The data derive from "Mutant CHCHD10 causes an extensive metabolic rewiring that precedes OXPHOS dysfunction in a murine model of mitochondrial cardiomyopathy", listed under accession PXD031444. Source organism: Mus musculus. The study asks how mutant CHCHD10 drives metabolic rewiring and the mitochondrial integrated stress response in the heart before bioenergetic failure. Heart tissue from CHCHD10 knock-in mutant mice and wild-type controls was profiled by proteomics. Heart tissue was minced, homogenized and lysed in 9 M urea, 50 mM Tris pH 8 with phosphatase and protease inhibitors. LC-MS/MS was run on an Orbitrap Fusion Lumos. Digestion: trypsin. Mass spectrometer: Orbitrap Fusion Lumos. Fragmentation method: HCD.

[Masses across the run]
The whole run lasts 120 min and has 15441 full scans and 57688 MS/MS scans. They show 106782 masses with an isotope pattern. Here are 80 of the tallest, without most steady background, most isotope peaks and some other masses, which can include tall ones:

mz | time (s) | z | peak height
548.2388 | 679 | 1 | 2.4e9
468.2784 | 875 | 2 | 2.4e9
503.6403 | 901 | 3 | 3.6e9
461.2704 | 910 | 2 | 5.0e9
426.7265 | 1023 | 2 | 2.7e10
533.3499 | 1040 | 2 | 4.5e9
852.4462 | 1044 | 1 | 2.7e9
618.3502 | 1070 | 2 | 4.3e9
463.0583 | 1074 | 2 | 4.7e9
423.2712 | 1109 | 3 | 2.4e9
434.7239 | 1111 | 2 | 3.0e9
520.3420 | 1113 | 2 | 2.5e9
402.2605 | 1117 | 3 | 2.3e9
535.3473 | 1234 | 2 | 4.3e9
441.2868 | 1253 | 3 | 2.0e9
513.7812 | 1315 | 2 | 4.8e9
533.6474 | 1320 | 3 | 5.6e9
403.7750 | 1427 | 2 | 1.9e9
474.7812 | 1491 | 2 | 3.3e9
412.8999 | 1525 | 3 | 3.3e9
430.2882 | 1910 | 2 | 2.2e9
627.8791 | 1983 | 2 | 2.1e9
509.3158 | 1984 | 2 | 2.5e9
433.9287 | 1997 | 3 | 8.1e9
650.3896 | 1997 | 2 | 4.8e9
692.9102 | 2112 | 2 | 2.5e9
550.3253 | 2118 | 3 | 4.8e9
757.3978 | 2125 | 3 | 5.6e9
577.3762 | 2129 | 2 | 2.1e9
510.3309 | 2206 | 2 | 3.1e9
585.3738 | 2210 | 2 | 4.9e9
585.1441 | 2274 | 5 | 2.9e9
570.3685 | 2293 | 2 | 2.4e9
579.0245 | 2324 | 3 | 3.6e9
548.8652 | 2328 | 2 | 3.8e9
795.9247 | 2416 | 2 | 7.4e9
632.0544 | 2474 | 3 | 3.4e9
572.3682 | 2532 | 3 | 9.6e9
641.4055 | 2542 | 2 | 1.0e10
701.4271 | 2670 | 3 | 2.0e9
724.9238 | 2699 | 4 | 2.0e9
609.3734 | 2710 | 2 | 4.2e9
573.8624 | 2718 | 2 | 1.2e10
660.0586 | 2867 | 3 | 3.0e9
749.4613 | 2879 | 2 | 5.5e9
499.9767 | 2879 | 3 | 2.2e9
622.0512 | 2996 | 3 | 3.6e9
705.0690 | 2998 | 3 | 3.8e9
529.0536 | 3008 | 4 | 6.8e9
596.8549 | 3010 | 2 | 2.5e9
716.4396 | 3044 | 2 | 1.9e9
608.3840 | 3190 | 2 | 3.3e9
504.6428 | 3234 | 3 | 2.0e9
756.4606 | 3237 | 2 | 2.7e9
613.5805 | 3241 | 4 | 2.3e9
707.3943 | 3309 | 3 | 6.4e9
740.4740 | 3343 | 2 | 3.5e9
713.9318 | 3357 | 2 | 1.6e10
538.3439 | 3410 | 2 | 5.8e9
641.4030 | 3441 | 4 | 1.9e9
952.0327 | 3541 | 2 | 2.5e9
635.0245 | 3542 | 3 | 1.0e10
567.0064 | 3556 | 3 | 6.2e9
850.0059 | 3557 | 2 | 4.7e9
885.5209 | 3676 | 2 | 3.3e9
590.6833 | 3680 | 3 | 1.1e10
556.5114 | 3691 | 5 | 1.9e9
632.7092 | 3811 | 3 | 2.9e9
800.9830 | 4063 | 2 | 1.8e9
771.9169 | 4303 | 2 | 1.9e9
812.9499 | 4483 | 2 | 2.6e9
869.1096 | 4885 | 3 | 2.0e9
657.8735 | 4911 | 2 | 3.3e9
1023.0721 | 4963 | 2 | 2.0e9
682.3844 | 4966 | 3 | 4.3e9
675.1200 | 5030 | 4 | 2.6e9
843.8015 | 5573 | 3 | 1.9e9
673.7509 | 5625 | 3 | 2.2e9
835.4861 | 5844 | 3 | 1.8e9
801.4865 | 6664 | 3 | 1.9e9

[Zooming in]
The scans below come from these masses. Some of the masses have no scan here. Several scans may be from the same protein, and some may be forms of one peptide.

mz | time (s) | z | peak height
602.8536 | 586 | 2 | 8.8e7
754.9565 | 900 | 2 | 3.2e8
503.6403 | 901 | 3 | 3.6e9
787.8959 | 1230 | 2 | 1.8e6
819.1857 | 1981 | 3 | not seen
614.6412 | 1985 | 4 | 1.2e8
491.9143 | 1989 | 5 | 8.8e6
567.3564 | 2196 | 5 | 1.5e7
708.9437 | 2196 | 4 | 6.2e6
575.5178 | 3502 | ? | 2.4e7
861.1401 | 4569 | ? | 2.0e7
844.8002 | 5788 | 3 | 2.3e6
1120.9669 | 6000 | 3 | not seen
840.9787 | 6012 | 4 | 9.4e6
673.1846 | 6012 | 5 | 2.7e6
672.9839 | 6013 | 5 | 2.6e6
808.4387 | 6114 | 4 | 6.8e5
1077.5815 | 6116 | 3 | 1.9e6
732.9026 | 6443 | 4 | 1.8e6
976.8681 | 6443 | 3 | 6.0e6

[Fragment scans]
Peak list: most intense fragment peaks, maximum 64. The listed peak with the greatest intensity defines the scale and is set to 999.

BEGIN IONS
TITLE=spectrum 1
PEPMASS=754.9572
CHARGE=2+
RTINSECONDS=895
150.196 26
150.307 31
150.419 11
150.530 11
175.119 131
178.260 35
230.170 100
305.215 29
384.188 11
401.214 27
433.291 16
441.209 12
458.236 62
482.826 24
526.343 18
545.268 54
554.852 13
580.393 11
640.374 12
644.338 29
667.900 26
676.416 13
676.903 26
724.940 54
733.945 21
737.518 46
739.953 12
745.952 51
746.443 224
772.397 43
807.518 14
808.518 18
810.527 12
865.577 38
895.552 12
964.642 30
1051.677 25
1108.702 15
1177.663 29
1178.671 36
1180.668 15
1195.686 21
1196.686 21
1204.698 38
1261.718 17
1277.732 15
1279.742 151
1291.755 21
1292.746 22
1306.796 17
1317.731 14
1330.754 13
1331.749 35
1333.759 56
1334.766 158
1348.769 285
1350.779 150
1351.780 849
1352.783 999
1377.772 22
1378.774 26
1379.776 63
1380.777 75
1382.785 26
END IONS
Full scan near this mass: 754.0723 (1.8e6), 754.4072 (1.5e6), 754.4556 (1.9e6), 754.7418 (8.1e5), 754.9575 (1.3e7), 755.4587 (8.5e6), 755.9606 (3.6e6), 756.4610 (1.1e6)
Putative peptide: [+304.2071]-K[+304.2071]QVSGPER (0.99)
From: Alpha-crystallin B chain (Cryab, P23927)
Identified fragments: 746.443 -> parent-NH3++ | 175.119 -> y(1) | 458.236 -> y(4) | 545.268 -> y(5) | 745.952 -> parent-H2O++ | 737.518 -> b(1) | 772.397 -> y(7) | 865.577 -> b(2) | 964.642 -> b(3) | 305.215 -> tag ion | 644.338 -> y(6) | 401.214 -> y(3) | 667.900 -> b(7)++ | 1051.677 -> b(4) | 526.343 -> b(4)++ | 1108.702 -> b(5) | 554.852 -> b(5)++ | 441.209 -> y(4)-NH3 | 384.188 -> y(3)-NH3

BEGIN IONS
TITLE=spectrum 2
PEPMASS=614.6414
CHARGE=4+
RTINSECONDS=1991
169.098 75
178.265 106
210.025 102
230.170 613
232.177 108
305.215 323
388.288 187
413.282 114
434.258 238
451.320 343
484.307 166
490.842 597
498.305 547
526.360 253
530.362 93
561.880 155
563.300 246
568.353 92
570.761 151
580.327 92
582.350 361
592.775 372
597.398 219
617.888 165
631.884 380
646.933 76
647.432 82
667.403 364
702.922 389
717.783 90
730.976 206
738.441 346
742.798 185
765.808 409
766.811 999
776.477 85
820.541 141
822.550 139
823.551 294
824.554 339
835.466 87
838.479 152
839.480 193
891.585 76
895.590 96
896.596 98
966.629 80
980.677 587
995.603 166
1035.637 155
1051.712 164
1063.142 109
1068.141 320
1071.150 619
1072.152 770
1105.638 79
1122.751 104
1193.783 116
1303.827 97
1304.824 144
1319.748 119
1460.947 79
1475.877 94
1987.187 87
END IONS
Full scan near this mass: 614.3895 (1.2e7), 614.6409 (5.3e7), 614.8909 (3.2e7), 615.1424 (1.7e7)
Putative peptide: [+304.2071]-EEK[+304.2071]PAVAAAPK[+304.2071]K[+304.2071] (0.99)
From: Alpha-crystallin B chain (Cryab, P23927)
Identified fragments: 490.842 -> y(3)++ | 980.677 -> y(3) | 498.305 -> b(3)++ | 702.922 -> b(8)++ | 631.884 -> b(6)++ | 667.403 -> b(7)++ | 582.350 -> b(5)++ | 738.441 -> b(9)++ | 451.320 -> y(1) | 305.215 -> tag ion | 526.360 -> y(4)++ | 563.300 -> b(2) | 434.258 -> b(1) | 597.398 -> y(6)++ | 730.976 -> y(9)++ | 995.603 -> b(3) | 1051.712 -> y(4) | 561.880 -> y(5)++ | 1193.783 -> y(6) | 1122.751 -> y(5) | 1475.877 -> b(9) | 530.362 -> internal-K[+304.2071]P | 647.432 -> y(7)++ iso1 | 1460.947 -> y(9) | 646.933 -> y(7)++ | 169.098 -> internal-PA

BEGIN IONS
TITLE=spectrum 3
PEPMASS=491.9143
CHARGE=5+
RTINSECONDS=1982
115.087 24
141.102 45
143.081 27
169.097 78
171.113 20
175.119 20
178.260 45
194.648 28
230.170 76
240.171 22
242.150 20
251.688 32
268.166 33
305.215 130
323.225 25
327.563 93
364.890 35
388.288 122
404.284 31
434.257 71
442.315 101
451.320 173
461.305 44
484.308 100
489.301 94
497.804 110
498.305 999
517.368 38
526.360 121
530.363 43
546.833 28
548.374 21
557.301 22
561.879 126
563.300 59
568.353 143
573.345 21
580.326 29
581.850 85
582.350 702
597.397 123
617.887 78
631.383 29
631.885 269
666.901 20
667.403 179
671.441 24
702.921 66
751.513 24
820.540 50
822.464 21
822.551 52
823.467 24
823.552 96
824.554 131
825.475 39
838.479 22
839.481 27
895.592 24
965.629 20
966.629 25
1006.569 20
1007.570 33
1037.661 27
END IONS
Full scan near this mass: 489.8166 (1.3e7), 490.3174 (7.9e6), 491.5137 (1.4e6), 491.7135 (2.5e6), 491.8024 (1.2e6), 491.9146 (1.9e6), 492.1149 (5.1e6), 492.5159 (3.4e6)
The same neutral mass as scan 2, at another charge and at about the same time. Recurring here: that scan's b(5)++, b(6)++, b(7)++, b(8)++, y(1), y(4)++, y(5)++ and y(6)++.
Putative peptide: [+304.2071]-EEK[+304.2071]PAVAAAPK[+304.2071]K[+304.2071] (0.99)
From: Alpha-crystallin B chain (Cryab, P23927)
Identified fragments: 498.305 -> b(3)++ | 582.350 -> b(5)++ | 631.885 -> b(6)++ | 667.403 -> b(7)++ | 451.320 -> y(1) | 305.215 -> tag ion | 561.879 -> y(5)++ | 597.397 -> y(6)++ | 526.360 -> y(4)++ | 442.315 -> y(2)++ | 489.301 -> b(3)-H2O++ | 327.563 -> y(3)+++ | 169.097 -> internal-PA | 434.257 -> b(1) | 702.921 -> b(8)++ | 563.300 -> b(2) | 141.102 -> internal-PA-CO | 530.363 -> internal-K[+304.2071]P | 268.166 -> internal-PAV | 546.833 -> b(4)++ | 143.081 -> internal-AA | 115.087 -> internal-AA-CO | 573.345 -> b(5)-H2O++ | 171.113 -> internal-AV | 242.150 -> internal-AVA

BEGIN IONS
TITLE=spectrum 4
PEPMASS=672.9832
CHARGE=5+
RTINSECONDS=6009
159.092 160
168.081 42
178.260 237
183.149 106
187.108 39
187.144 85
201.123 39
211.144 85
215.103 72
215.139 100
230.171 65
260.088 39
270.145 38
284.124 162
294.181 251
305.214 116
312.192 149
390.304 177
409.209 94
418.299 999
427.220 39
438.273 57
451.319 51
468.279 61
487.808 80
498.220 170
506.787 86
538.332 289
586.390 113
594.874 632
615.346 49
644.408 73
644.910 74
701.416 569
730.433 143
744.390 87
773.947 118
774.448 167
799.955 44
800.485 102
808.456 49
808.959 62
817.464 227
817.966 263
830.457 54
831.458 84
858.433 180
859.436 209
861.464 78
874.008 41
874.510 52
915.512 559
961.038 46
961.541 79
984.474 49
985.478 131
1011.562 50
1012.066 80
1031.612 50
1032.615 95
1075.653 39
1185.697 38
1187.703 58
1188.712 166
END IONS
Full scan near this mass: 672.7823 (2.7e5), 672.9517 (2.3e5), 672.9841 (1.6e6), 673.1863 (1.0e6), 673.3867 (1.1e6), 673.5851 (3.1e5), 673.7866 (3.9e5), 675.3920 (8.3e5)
Putative peptide: [+304.2071]-IPADVDPLTITSSLSSDGVLTVNGPRK[+304.2071] (0.99)
From: Alpha-crystallin B chain (Cryab, P23927)
Identified fragments: 418.299 -> b(1) | 594.874 -> y(8)++ | 701.416 -> b(4) | 915.512 -> b(6) | 538.332 -> y(7)++ | 817.966 -> y(13)++ iso1 | 294.181 -> internal-PLT-H2O | 817.464 -> y(13)++ | 390.304 -> a(1) | 498.220 -> internal-PADVD | 774.448 -> y(12)++ iso1 | 284.124 -> internal-PAD | 312.192 -> internal-PLT | 730.433 -> y(11)++ | 773.947 -> y(12)++ | 305.214 -> tag ion | 586.390 -> b(3) | 183.149 -> internal-PL-CO | 800.485 -> b(5) | 215.139 -> internal-LT | 187.144 -> internal-LT-CO | 211.144 -> internal-PL | 1012.066 -> y(17)++ iso1 | 487.808 -> y(6)++ | 961.541 -> y(16)++ iso1 | 644.910 -> y(9)++ iso1 | 644.408 -> y(9)++ | 215.103 -> internal-DV | 808.959 -> y(13)-NH3++ | 438.273 -> y(5)++ | 874.510 -> y(14)++ iso1 | 451.319 -> y(1) | 1011.562 -> y(17)++ | 808.456 -> y(13)-H2O++ | 961.038 -> y(16)++ | 874.008 -> y(14)++ | 260.088 -> internal-SDG | 427.220 -> internal-DPLT | 1075.653 -> y(7) | 187.108 -> internal-DV-CO | 201.123 -> internal-SL

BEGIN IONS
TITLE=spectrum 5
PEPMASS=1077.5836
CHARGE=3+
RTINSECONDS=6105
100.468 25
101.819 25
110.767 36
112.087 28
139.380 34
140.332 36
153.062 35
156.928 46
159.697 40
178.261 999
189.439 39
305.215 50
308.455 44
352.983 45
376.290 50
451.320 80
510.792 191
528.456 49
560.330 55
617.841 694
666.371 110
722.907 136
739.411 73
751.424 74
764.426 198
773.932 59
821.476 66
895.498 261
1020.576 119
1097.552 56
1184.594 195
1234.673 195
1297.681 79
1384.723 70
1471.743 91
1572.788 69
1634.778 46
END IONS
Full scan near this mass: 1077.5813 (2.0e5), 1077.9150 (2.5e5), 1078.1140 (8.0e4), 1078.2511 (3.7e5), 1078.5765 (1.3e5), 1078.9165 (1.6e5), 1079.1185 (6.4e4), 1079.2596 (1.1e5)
Putative peptide: [+304.2071]-YRIPADVDPLTITSSLSSDGVLTVN[-17.0265]GPR (0.35)
From: Alpha-crystallin B chain (Cryab, P23927), if the peptide is right
Identified fragments: 617.841 -> b(8)++ | 895.498 -> y(9) | 764.426 -> b(11)-H2O++ | 1184.594 -> y(12) | 1234.673 -> b(8) | 510.792 -> b(6)++ | 722.907 -> b(10)++ | 1020.576 -> b(6) | 666.371 -> b(9)++ | 1471.743 -> y(15) | 1297.681 -> y(13) | 739.411 -> y(7) | 1384.723 -> y(14) | 1572.788 -> y(16) | 821.476 -> b(12)-NH3++ | 1097.552 -> y(11) | 560.330 -> b(7)++ | 305.215 -> tag ion | 112.087 -> R-NH3 immonium

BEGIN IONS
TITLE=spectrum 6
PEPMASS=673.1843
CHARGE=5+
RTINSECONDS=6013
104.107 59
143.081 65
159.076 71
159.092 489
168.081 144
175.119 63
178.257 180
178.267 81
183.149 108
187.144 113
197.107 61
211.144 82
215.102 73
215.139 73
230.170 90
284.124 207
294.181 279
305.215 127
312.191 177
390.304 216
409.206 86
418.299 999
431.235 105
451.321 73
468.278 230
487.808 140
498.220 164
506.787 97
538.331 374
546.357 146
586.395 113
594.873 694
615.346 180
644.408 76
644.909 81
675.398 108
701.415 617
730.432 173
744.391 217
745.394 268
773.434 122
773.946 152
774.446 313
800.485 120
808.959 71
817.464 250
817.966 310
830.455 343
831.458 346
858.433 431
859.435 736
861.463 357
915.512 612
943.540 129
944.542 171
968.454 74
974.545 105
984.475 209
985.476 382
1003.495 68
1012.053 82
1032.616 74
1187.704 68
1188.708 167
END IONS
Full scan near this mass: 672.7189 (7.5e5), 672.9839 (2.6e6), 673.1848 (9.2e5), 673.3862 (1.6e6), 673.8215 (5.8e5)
Putative peptide: [+304.2071]-IPADVDPLTITSSLSSDGVLTVNGPRK[+304.2071] selected as M+1 (0.99)
From: Alpha-crystallin B chain (Cryab, P23927)
Identified fragments: 418.299 -> b(1) | 594.873 -> y(8)++ | 701.415 -> b(4) | 915.512 -> b(6) | 538.331 -> y(7)++ | 774.446 -> y(12)++ iso1 | 817.966 -> y(13)++ iso1 | 294.181 -> internal-PLT-H2O | 817.464 -> y(13)++ | 390.304 -> a(1) | 284.124 -> internal-PAD | 312.191 -> internal-PLT | 730.432 -> y(11)++ | 498.220 -> internal-PADVD | 773.946 -> y(12)++ | 487.808 -> y(6)++ | 305.215 -> tag ion | 800.485 -> b(5) | 586.395 -> b(3) | 644.909 -> y(9)++ iso1 | 644.408 -> y(9)++ | 451.321 -> y(1) | 808.959 -> y(13)-NH3++

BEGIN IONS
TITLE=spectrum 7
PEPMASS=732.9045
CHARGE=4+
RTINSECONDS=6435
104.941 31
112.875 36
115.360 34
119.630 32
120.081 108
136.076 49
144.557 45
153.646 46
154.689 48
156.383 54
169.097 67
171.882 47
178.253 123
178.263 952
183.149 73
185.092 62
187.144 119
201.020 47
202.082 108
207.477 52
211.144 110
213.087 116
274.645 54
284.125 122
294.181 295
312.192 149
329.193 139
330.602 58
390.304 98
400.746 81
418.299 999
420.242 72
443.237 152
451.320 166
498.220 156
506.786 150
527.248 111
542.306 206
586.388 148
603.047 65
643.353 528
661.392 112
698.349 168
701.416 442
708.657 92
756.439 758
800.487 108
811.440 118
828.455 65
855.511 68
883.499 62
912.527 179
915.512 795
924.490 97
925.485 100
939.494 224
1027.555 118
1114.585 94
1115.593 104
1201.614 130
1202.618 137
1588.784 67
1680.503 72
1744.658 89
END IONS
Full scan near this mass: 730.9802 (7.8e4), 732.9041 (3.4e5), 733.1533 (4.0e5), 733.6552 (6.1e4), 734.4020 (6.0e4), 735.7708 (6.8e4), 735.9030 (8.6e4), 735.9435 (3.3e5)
Relative to scan 4, the neutral mass is about 432.29 Da lighter. Shared peaks include that scan's b(1), b(3), b(4), b(5) and b(6). Shifted by that mass: that scan's y(7) to 643.353 (y(6) here).
Putative peptide: [+304.2071]-IPADVDPLTITSSLSSDGVLTVNGPR (0.99)
From: Alpha-crystallin B chain (Cryab, P23927)
Identified fragments: 418.299 -> b(1) | 915.512 -> b(6) | 756.439 -> y(7) | 643.353 -> y(6) | 701.416 -> b(4) | 294.181 -> internal-PLT-H2O | 542.306 -> y(5) | 912.527 -> y(9) | 498.220 -> internal-PADVD | 443.237 -> y(4) | 312.192 -> internal-PLT | 586.388 -> b(3) | 329.193 -> y(3) | 1202.618 -> y(12) iso1 | 1201.614 -> y(12) | 284.125 -> internal-PAD | 1027.555 -> y(10) | 213.087 -> internal-DP | 211.144 -> internal-PL | 800.487 -> b(5) | 1115.593 -> y(11) iso1 | 390.304 -> a(1) | 1114.585 -> y(11) | 183.149 -> internal-PL-CO | 855.511 -> y(8) | 169.097 -> internal-PA | 185.092 -> internal-DP-CO

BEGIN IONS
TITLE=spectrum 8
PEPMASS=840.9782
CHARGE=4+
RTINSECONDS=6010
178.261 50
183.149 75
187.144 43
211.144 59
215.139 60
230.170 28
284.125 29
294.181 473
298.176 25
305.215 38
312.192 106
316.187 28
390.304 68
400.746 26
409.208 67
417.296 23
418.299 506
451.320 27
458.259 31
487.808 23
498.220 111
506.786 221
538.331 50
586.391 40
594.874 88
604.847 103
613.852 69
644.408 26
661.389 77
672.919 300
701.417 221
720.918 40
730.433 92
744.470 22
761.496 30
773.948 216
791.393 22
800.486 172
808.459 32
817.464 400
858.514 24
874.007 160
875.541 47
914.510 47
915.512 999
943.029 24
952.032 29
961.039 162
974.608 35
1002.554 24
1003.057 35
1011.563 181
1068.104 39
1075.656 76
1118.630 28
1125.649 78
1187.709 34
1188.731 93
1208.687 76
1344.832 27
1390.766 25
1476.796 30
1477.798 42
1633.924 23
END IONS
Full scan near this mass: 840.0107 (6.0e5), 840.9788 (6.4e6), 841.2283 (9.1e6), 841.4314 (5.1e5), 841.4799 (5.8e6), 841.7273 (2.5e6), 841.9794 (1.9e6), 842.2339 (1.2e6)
The same neutral mass as scan 4, in a different charge state and at about the same time. Shared peaks include that scan's y(8)++, y(9)++, y(11)++, y(12)++, y(13)++, y(14)++, y(16)++ and y(17)++.
Putative peptide: [+304.2071]-IPADVDPLTITSSLSSDGVLTVNGPRK[+304.2071] (0.99)
From: Alpha-crystallin B chain (Cryab, P23927)
Identified fragments: 915.512 -> b(6) | 418.299 -> b(1) | 294.181 -> internal-PLT-H2O | 817.464 -> y(13)++ | 672.919 -> y(10)++ | 701.417 -> b(4) | 773.948 -> y(12)++ | 1011.563 -> y(17)++ | 800.486 -> b(5) | 961.039 -> y(16)++ | 874.007 -> y(14)++ | 498.220 -> internal-PADVD | 312.192 -> internal-PLT | 1188.731 -> y(8) | 730.433 -> y(11)++ | 594.874 -> y(8)++ | 1125.649 -> b(8) | 1208.687 -> b(9)-H2O | 1075.656 -> y(7) | 183.149 -> internal-PL-CO | 390.304 -> a(1) | 215.139 -> internal-LT | 211.144 -> internal-PL | 538.331 -> y(7)++ | 875.541 -> y(5) | 187.144 -> internal-LT-CO | 586.391 -> b(3) | 1068.104 -> y(18)++ | 305.215 -> tag ion | 974.608 -> y(6) | 1003.057 -> y(17)-NH3++ | 808.459 -> y(13)-H2O++ | 761.496 -> y(4) | 284.125 -> internal-PAD | 952.032 -> y(16)-H2O++ | 1118.630 -> y(19)++ | 316.187 -> internal-TIT | 1344.832 -> y(10) | 451.320 -> y(1) | 644.408 -> y(9)++ | 298.176 -> internal-TIT-H2O | 858.514 -> y(5)-NH3 | 1002.554 -> y(17)-H2O++ | 487.808 -> y(6)++ | 1633.924 -> y(13) | 744.470 -> y(4)-NH3

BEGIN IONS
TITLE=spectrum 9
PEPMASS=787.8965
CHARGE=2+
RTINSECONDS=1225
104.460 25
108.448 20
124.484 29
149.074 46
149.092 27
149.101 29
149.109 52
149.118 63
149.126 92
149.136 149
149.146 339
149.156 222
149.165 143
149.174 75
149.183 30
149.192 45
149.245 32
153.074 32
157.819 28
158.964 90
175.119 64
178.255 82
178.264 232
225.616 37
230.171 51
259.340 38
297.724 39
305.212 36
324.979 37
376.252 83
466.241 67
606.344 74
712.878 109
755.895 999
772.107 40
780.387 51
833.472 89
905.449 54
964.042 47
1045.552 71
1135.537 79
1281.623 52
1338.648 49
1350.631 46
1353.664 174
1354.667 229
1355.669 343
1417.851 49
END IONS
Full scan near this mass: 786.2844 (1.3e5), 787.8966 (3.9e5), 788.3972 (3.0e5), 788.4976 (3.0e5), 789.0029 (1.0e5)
Putative peptide: [+304.2071]-ATEQVM[+15.9949]EYQR (0.90)
From: DnaJ homolog subfamily C member 28 (Dnajc28, Q8VCE1)
Identified fragments: 755.895 -> parent-CH4SO++ | 833.472 -> b(5) | 376.252 -> b(1) | 1135.537 -> y(9)-CH4SO | 606.344 -> b(3) | 1045.552 -> b(7)-CH4SO | 466.241 -> y(3) | 175.119 -> y(1) | 905.449 -> y(7)-CH4SO | 305.212 -> tag ion

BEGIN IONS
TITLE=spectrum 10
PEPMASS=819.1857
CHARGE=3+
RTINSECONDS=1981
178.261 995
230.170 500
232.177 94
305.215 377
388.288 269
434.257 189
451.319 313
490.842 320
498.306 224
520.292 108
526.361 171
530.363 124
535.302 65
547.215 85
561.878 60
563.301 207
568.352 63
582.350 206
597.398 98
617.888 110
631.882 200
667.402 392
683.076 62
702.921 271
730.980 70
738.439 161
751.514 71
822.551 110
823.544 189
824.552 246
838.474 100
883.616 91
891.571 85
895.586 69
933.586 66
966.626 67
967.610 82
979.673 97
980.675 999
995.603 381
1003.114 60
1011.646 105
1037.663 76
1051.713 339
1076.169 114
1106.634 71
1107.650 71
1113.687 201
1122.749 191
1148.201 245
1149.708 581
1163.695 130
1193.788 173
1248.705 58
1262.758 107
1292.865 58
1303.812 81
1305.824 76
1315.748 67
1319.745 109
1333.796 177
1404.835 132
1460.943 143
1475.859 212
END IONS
Same neutral mass as scan 3, in a different charge state and at about the same time. Recurring here: scan 3's b(5)++, b(6)++, b(7)++, b(8)++, y(1), y(4)++, y(5)++ and y(6)++.
Putative peptide: [+304.2071]-EEK[+304.2071]PAVAAAPK[+304.2071]K[+304.2071] (0.99)
From: Alpha-crystallin B chain (Cryab, P23927)
Identified fragments: 980.675 -> y(3) | 667.402 -> b(7)++ | 995.603 -> b(3) | 305.215 -> tag ion | 1051.713 -> y(4) | 490.842 -> y(3)++ | 451.319 -> y(1) | 702.921 -> b(8)++ | 498.306 -> b(3)++ | 1475.859 -> b(9) | 563.301 -> b(2) | 582.350 -> b(5)++ | 631.882 -> b(6)++ | 1122.749 -> y(5) | 434.257 -> b(1) | 1333.796 -> b(7) | 1193.788 -> y(6) | 526.361 -> y(4)++ | 738.439 -> b(9)++ | 1460.943 -> y(9) | 1404.835 -> b(8) | 1163.695 -> b(5) | 530.363 -> internal-K[+304.2071]P | 1262.758 -> b(6) | 1011.646 -> y(11)++ | 597.398 -> y(6)++ | 883.616 -> y(2) | 967.610 -> a(3) | 730.980 -> y(9)++ | 535.302 -> a(2) | 561.878 -> y(5)++ | 1003.114 -> b(11)++ | 1292.865 -> y(7)

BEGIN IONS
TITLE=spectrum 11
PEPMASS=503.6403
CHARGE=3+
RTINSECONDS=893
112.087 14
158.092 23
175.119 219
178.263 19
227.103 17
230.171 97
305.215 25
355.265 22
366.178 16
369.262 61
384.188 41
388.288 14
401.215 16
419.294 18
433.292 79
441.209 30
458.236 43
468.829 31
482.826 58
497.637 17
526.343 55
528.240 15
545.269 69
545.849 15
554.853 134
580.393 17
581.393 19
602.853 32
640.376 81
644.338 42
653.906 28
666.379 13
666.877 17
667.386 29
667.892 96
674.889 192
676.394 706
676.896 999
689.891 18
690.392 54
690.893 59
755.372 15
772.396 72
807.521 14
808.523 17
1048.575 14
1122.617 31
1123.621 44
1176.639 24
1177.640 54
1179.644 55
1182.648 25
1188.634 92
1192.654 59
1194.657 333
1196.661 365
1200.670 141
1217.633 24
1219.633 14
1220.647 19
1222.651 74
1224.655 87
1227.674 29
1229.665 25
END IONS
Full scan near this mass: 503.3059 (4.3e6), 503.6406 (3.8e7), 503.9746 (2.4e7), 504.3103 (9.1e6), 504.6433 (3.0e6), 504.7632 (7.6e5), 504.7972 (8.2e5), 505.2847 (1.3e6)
Same neutral mass as scan 1, in a different charge state and at about the same time. Recurring here: scan 1's b(4)++, b(5)++, y(1), y(3), y(4), y(5), y(6) and y(7).
Putative peptide: [+304.2071]-K[+304.2071]QVSGPER (0.99)
From: Alpha-crystallin B chain (Cryab, P23927)
Identified fragments: 175.119 -> y(1) | 554.853 -> b(5)++ | 433.292 -> b(2)++ | 772.396 -> y(7) | 545.269 -> y(5) | 369.262 -> b(1)++ | 482.826 -> b(3)++ | 526.343 -> b(4)++ | 458.236 -> y(4) | 644.338 -> y(6) | 384.188 -> y(3)-NH3 | 441.209 -> y(4)-NH3 | 305.215 -> tag ion | 158.092 -> y(1)-NH3 | 497.637 -> parent-H2O+++ | 401.215 -> y(3) | 545.849 -> b(5)-H2O++ | 755.372 -> y(7)-NH3 | 528.240 -> y(5)-NH3 | 112.087 -> R-NH3 immonium

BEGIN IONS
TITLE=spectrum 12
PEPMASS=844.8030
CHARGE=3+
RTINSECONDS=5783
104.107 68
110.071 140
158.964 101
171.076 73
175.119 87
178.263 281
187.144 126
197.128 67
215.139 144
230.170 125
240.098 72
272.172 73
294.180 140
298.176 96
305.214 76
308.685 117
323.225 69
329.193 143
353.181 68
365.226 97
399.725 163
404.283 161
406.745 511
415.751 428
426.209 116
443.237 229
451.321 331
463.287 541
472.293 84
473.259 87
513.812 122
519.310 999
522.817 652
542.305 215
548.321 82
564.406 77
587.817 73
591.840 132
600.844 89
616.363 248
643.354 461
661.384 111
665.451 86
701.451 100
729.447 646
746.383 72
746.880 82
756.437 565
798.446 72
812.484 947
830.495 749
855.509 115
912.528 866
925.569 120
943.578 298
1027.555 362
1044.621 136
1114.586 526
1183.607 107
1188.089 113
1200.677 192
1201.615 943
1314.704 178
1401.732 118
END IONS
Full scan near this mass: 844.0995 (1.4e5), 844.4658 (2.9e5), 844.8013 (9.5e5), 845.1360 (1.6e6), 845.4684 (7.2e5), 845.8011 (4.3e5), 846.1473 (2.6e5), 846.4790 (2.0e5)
Relative to scan 7, the neutral mass is about 396.20 Da lighter. Shared peaks include that scan's y(5), y(6), y(7), y(8), y(9), y(10), y(11) and y(12). Shifted by that mass: scan 7's b(5) to 404.283 (b(1) here), b(6) to 519.310 (b(2) here).
Putative peptide: [+304.2071]-VDPLTITSSLSSDGVLTVNGPR (0.99)
From: Alpha-crystallin B chain (Cryab, P23927)
Identified fragments: 519.310 -> b(2) | 812.484 -> b(5)-H2O | 1201.615 -> y(12) | 912.528 -> y(9) | 830.495 -> b(5) | 729.447 -> b(4) | 756.437 -> y(7) | 1114.586 -> y(11) | 643.354 -> y(6) | 1027.555 -> y(10) | 943.578 -> b(6) | 616.363 -> b(3) | 443.237 -> y(4) | 542.305 -> y(5) | 1200.677 -> b(9)-H2O | 1314.704 -> y(13) | 404.283 -> b(1) | 215.139 -> internal-LT | 329.193 -> y(3) | 1044.621 -> b(7) | 187.144 -> internal-LT-CO | 925.569 -> b(6)-H2O | 1401.732 -> y(14) | 426.209 -> y(4)-NH3 | 855.509 -> y(8) | 1183.607 -> y(12)-H2O | 701.451 -> a(4) | 175.119 -> y(1) | 305.214 -> tag ion | 272.172 -> y(2) | 197.128 -> internal-LT-H2O

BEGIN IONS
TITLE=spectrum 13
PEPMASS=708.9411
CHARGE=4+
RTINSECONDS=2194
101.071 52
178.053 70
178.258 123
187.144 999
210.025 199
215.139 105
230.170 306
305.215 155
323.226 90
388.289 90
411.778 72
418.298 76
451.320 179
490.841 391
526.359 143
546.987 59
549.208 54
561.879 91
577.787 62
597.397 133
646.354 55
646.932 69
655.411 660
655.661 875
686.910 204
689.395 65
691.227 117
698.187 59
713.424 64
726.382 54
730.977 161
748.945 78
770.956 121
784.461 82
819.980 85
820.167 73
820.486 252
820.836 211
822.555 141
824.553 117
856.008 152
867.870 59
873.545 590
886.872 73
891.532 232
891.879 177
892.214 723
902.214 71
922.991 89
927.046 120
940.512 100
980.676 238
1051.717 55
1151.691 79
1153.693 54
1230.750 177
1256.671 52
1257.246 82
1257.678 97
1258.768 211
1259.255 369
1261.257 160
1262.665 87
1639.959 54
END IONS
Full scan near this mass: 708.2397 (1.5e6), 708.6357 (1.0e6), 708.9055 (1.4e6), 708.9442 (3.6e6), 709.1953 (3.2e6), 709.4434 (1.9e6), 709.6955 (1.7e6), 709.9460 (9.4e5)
Relative to scan 2, this peptide measures about 377.20 Da heavier. Recurring here: scan 2's y(3), y(3)++, y(4), y(4)++, y(5)++, y(6)++, y(7)++ and y(9)++. Shifted by that mass, divided by the ion's charge: scan 2's b(2) to 940.512 (b(8) here), b(3)++ to 686.910 (b(9)++ here), b(5)++ to 770.956 (b(11)++ here), b(6)++ to 820.486 (b(12)++ here), b(7)++ to 856.008 (b(13)++ here).
Putative peptide: TIPITREEK[+304.2071]PAVAAAPK[+304.2071]K[+304.2071] (0.99)
From: Alpha-crystallin B chain (Cryab, P23927)
Identified fragments: 187.144 -> a(2) | 655.661 -> y(16)++++ iso1 | 655.411 -> y(16)++++ | 873.545 -> y(16)+++ | 490.841 -> y(3)++ | 820.486 -> b(12)++ | 980.676 -> y(3) | 891.532 -> b(14)++ | 686.910 -> b(9)++ | 451.320 -> y(1) | 730.977 -> y(9)++ | 305.215 -> tag ion | 856.008 -> b(13)++ | 526.359 -> y(4)++ | 597.397 -> y(6)++ | 770.956 -> b(11)++ | 927.046 -> b(15)++ | 215.139 -> b(2) | 940.512 -> b(8) | 561.879 -> y(5)++ | 646.932 -> y(7)++ | 1051.717 -> y(4) | 1639.959 -> b(12) | 726.382 -> internal-PITREE

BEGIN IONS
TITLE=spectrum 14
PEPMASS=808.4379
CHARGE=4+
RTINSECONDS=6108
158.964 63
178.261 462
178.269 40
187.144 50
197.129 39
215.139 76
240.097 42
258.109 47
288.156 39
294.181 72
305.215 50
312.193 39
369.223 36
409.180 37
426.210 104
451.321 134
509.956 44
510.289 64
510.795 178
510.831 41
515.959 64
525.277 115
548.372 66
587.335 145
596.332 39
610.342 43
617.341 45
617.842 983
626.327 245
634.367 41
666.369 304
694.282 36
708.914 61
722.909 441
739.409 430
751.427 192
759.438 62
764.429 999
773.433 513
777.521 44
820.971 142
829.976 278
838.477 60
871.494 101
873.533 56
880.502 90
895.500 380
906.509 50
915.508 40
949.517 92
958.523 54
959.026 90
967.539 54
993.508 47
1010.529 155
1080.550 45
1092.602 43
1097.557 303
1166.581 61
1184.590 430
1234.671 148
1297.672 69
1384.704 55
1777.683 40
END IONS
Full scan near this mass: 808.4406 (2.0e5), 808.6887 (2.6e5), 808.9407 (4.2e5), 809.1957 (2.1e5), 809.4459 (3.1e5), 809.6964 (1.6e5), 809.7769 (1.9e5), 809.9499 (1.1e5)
Putative peptide: [+304.2071]-YRIPADVDPLTITSSLSSDGVLTVN[-17.0265]GPR (0.70)
From: Alpha-crystallin B chain (Cryab, P23927), if the peptide is right
Identified fragments: 764.429 -> b(11)-H2O++ | 617.842 -> b(8)++ | 773.433 -> b(11)++ | 722.909 -> b(10)++ | 1184.590 -> y(12) | 739.409 -> y(7) | 895.500 -> y(9) | 666.369 -> b(9)++ | 1097.557 -> y(11) | 829.976 -> b(12)++ | 626.327 -> y(6) | 510.795 -> b(6)++ | 1010.529 -> y(10) | 1234.671 -> b(8) | 820.971 -> b(12)-H2O++ | 525.277 -> y(5) | 426.210 -> y(4) | 871.494 -> b(13)-H2O++ | 959.026 -> b(15)-NH3++ | 880.502 -> b(13)++ | 215.139 -> internal-LT | 294.181 -> internal-PLT-H2O | 1297.672 -> y(13) | 1166.581 -> y(12)-H2O | 838.477 -> y(8) | 1384.704 -> y(14) | 967.539 -> b(15)++ | 958.523 -> b(15)-H2O++ | 305.215 -> tag ion | 187.144 -> internal-LT-CO | 993.508 -> y(10)-NH3 | 915.508 -> b(14)-NH3++ | 288.156 -> internal-SSL | 197.129 -> internal-LT-H2O | 312.193 -> internal-PLT | 409.180 -> y(4)-NH3

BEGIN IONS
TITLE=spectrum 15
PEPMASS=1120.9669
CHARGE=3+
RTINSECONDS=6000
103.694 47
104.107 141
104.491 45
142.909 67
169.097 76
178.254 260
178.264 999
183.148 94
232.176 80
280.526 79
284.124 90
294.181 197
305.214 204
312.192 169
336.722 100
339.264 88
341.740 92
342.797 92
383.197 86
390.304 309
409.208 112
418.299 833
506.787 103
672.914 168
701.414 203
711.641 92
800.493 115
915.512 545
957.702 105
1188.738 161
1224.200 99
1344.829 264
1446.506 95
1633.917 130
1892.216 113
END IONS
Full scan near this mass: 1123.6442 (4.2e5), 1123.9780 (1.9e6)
Same neutral mass as scan 4, at another charge and at about the same time. Recurring here: scan 4's b(1), b(4) and b(6).
Putative peptide: [+304.2071]-IPADVDPLTITSSLSSDGVLTVNGPRK[+304.2071] (0.90)
From: Alpha-crystallin B chain (Cryab, P23927)
Identified fragments: 418.299 -> b(1) | 915.512 -> b(6) | 390.304 -> a(1) | 1344.829 -> y(10) | 305.214 -> tag ion | 701.414 -> b(4) | 294.181 -> internal-PLT-H2O | 312.192 -> internal-PLT | 672.914 -> y(10)++ | 1188.738 -> y(8) | 1633.917 -> y(13) | 284.124 -> internal-PAD | 169.097 -> internal-PA

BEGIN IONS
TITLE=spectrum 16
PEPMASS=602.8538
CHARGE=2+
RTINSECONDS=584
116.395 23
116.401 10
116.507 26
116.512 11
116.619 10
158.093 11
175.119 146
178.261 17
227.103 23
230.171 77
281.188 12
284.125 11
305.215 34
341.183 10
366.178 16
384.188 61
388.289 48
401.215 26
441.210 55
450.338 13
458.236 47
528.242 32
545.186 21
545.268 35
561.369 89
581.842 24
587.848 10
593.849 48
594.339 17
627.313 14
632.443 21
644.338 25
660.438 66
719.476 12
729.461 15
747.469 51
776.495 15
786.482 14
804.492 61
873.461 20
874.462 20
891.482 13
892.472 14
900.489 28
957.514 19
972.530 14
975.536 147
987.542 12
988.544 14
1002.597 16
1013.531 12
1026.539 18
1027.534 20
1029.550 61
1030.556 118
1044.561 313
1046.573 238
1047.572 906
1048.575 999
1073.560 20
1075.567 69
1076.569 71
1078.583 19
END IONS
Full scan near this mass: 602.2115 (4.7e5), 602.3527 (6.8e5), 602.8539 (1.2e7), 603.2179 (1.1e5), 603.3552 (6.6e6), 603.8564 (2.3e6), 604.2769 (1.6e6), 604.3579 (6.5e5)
Against scan 11, the neutral mass is about 304.21 Da lighter. Shared peaks include that scan's y(1), y(3), y(4), y(5) and y(6).
Putative peptide: [+304.2071]-KQVSGPER (0.55) or K[+304.2071]QVSGPER (0.25)
These differ only in where the modification sits.
From: Alpha-crystallin B chain (Cryab, P23927), if the peptide is right
Identified fragments under the best match: 175.119 -> y(1) | 561.369 -> b(2) | 660.438 -> b(3) | 804.492 -> b(5) | 384.188 -> y(3)-NH3 | 441.210 -> y(4)-NH3 | 747.469 -> b(4) | 593.849 -> parent-H2O++ | 458.236 -> y(4) | 545.268 -> y(5) | 305.215 -> tag ion | 528.242 -> y(5)-NH3 | 401.215 -> y(3) | 644.338 -> y(6) | 632.443 -> a(3) | 594.339 -> parent-NH3++ | 776.495 -> a(5) | 729.461 -> b(4)-H2O | 786.482 -> b(5)-H2O | 627.313 -> y(6)-NH3 | 719.476 -> a(4) | 158.093 -> y(1)-NH3

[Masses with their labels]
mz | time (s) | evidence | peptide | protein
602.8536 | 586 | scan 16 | [+304.2071]-KQVSGPER (uncertain) | Cryab, if the peptide is right
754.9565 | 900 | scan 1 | [+304.2071]-K[+304.2071]QVSGPER | Cryab
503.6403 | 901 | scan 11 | [+304.2071]-K[+304.2071]QVSGPER | Cryab
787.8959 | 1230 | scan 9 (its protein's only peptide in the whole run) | [+304.2071]-ATEQVM[+15.9949]EYQR | Dnajc28 (rests on one peptide)
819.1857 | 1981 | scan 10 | [+304.2071]-EEK[+304.2071]PAVAAAPK[+304.2071]K[+304.2071] | Cryab
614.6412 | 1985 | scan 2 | [+304.2071]-EEK[+304.2071]PAVAAAPK[+304.2071]K[+304.2071] | Cryab
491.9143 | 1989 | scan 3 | [+304.2071]-EEK[+304.2071]PAVAAAPK[+304.2071]K[+304.2071] | Cryab
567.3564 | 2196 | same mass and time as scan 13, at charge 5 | TIPITREEK[+304.2071]PAVAAAPK[+304.2071]K[+304.2071] | Cryab
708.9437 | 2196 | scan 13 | TIPITREEK[+304.2071]PAVAAAPK[+304.2071]K[+304.2071] | Cryab
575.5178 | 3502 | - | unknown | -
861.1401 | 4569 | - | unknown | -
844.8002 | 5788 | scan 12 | [+304.2071]-VDPLTITSSLSSDGVLTVNGPR | Cryab
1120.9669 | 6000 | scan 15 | [+304.2071]-IPADVDPLTITSSLSSDGVLTVNGPRK[+304.2071] | Cryab
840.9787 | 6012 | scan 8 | [+304.2071]-IPADVDPLTITSSLSSDGVLTVNGPRK[+304.2071] | Cryab
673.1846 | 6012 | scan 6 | [+304.2071]-IPADVDPLTITSSLSSDGVLTVNGPRK[+304.2071] selected as M+1 | Cryab
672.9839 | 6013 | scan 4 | [+304.2071]-IPADVDPLTITSSLSSDGVLTVNGPRK[+304.2071] | Cryab
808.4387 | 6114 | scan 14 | [+304.2071]-YRIPADVDPLTITSSLSSDGVLTVN[-17.0265]GPR (uncertain) | Cryab, if the peptide is right
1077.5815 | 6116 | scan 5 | [+304.2071]-YRIPADVDPLTITSSLSSDGVLTVN[-17.0265]GPR (only a guess) | Cryab, if the peptide is right
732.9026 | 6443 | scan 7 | [+304.2071]-IPADVDPLTITSSLSSDGVLTVNGPR | Cryab
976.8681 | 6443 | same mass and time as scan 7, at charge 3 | [+304.2071]-IPADVDPLTITSSLSSDGVLTVNGPR | Cryab

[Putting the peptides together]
- Scans 1, 2, 3, 4, 6, 7, 8, 10, 11, 12, 13 and 15: 6 peptides of Alpha-crystallin B chain (Cryab, P23927). These scans cover residues 124-175 of its 175 residues. Scans 5, 14 and 16 may belong here too.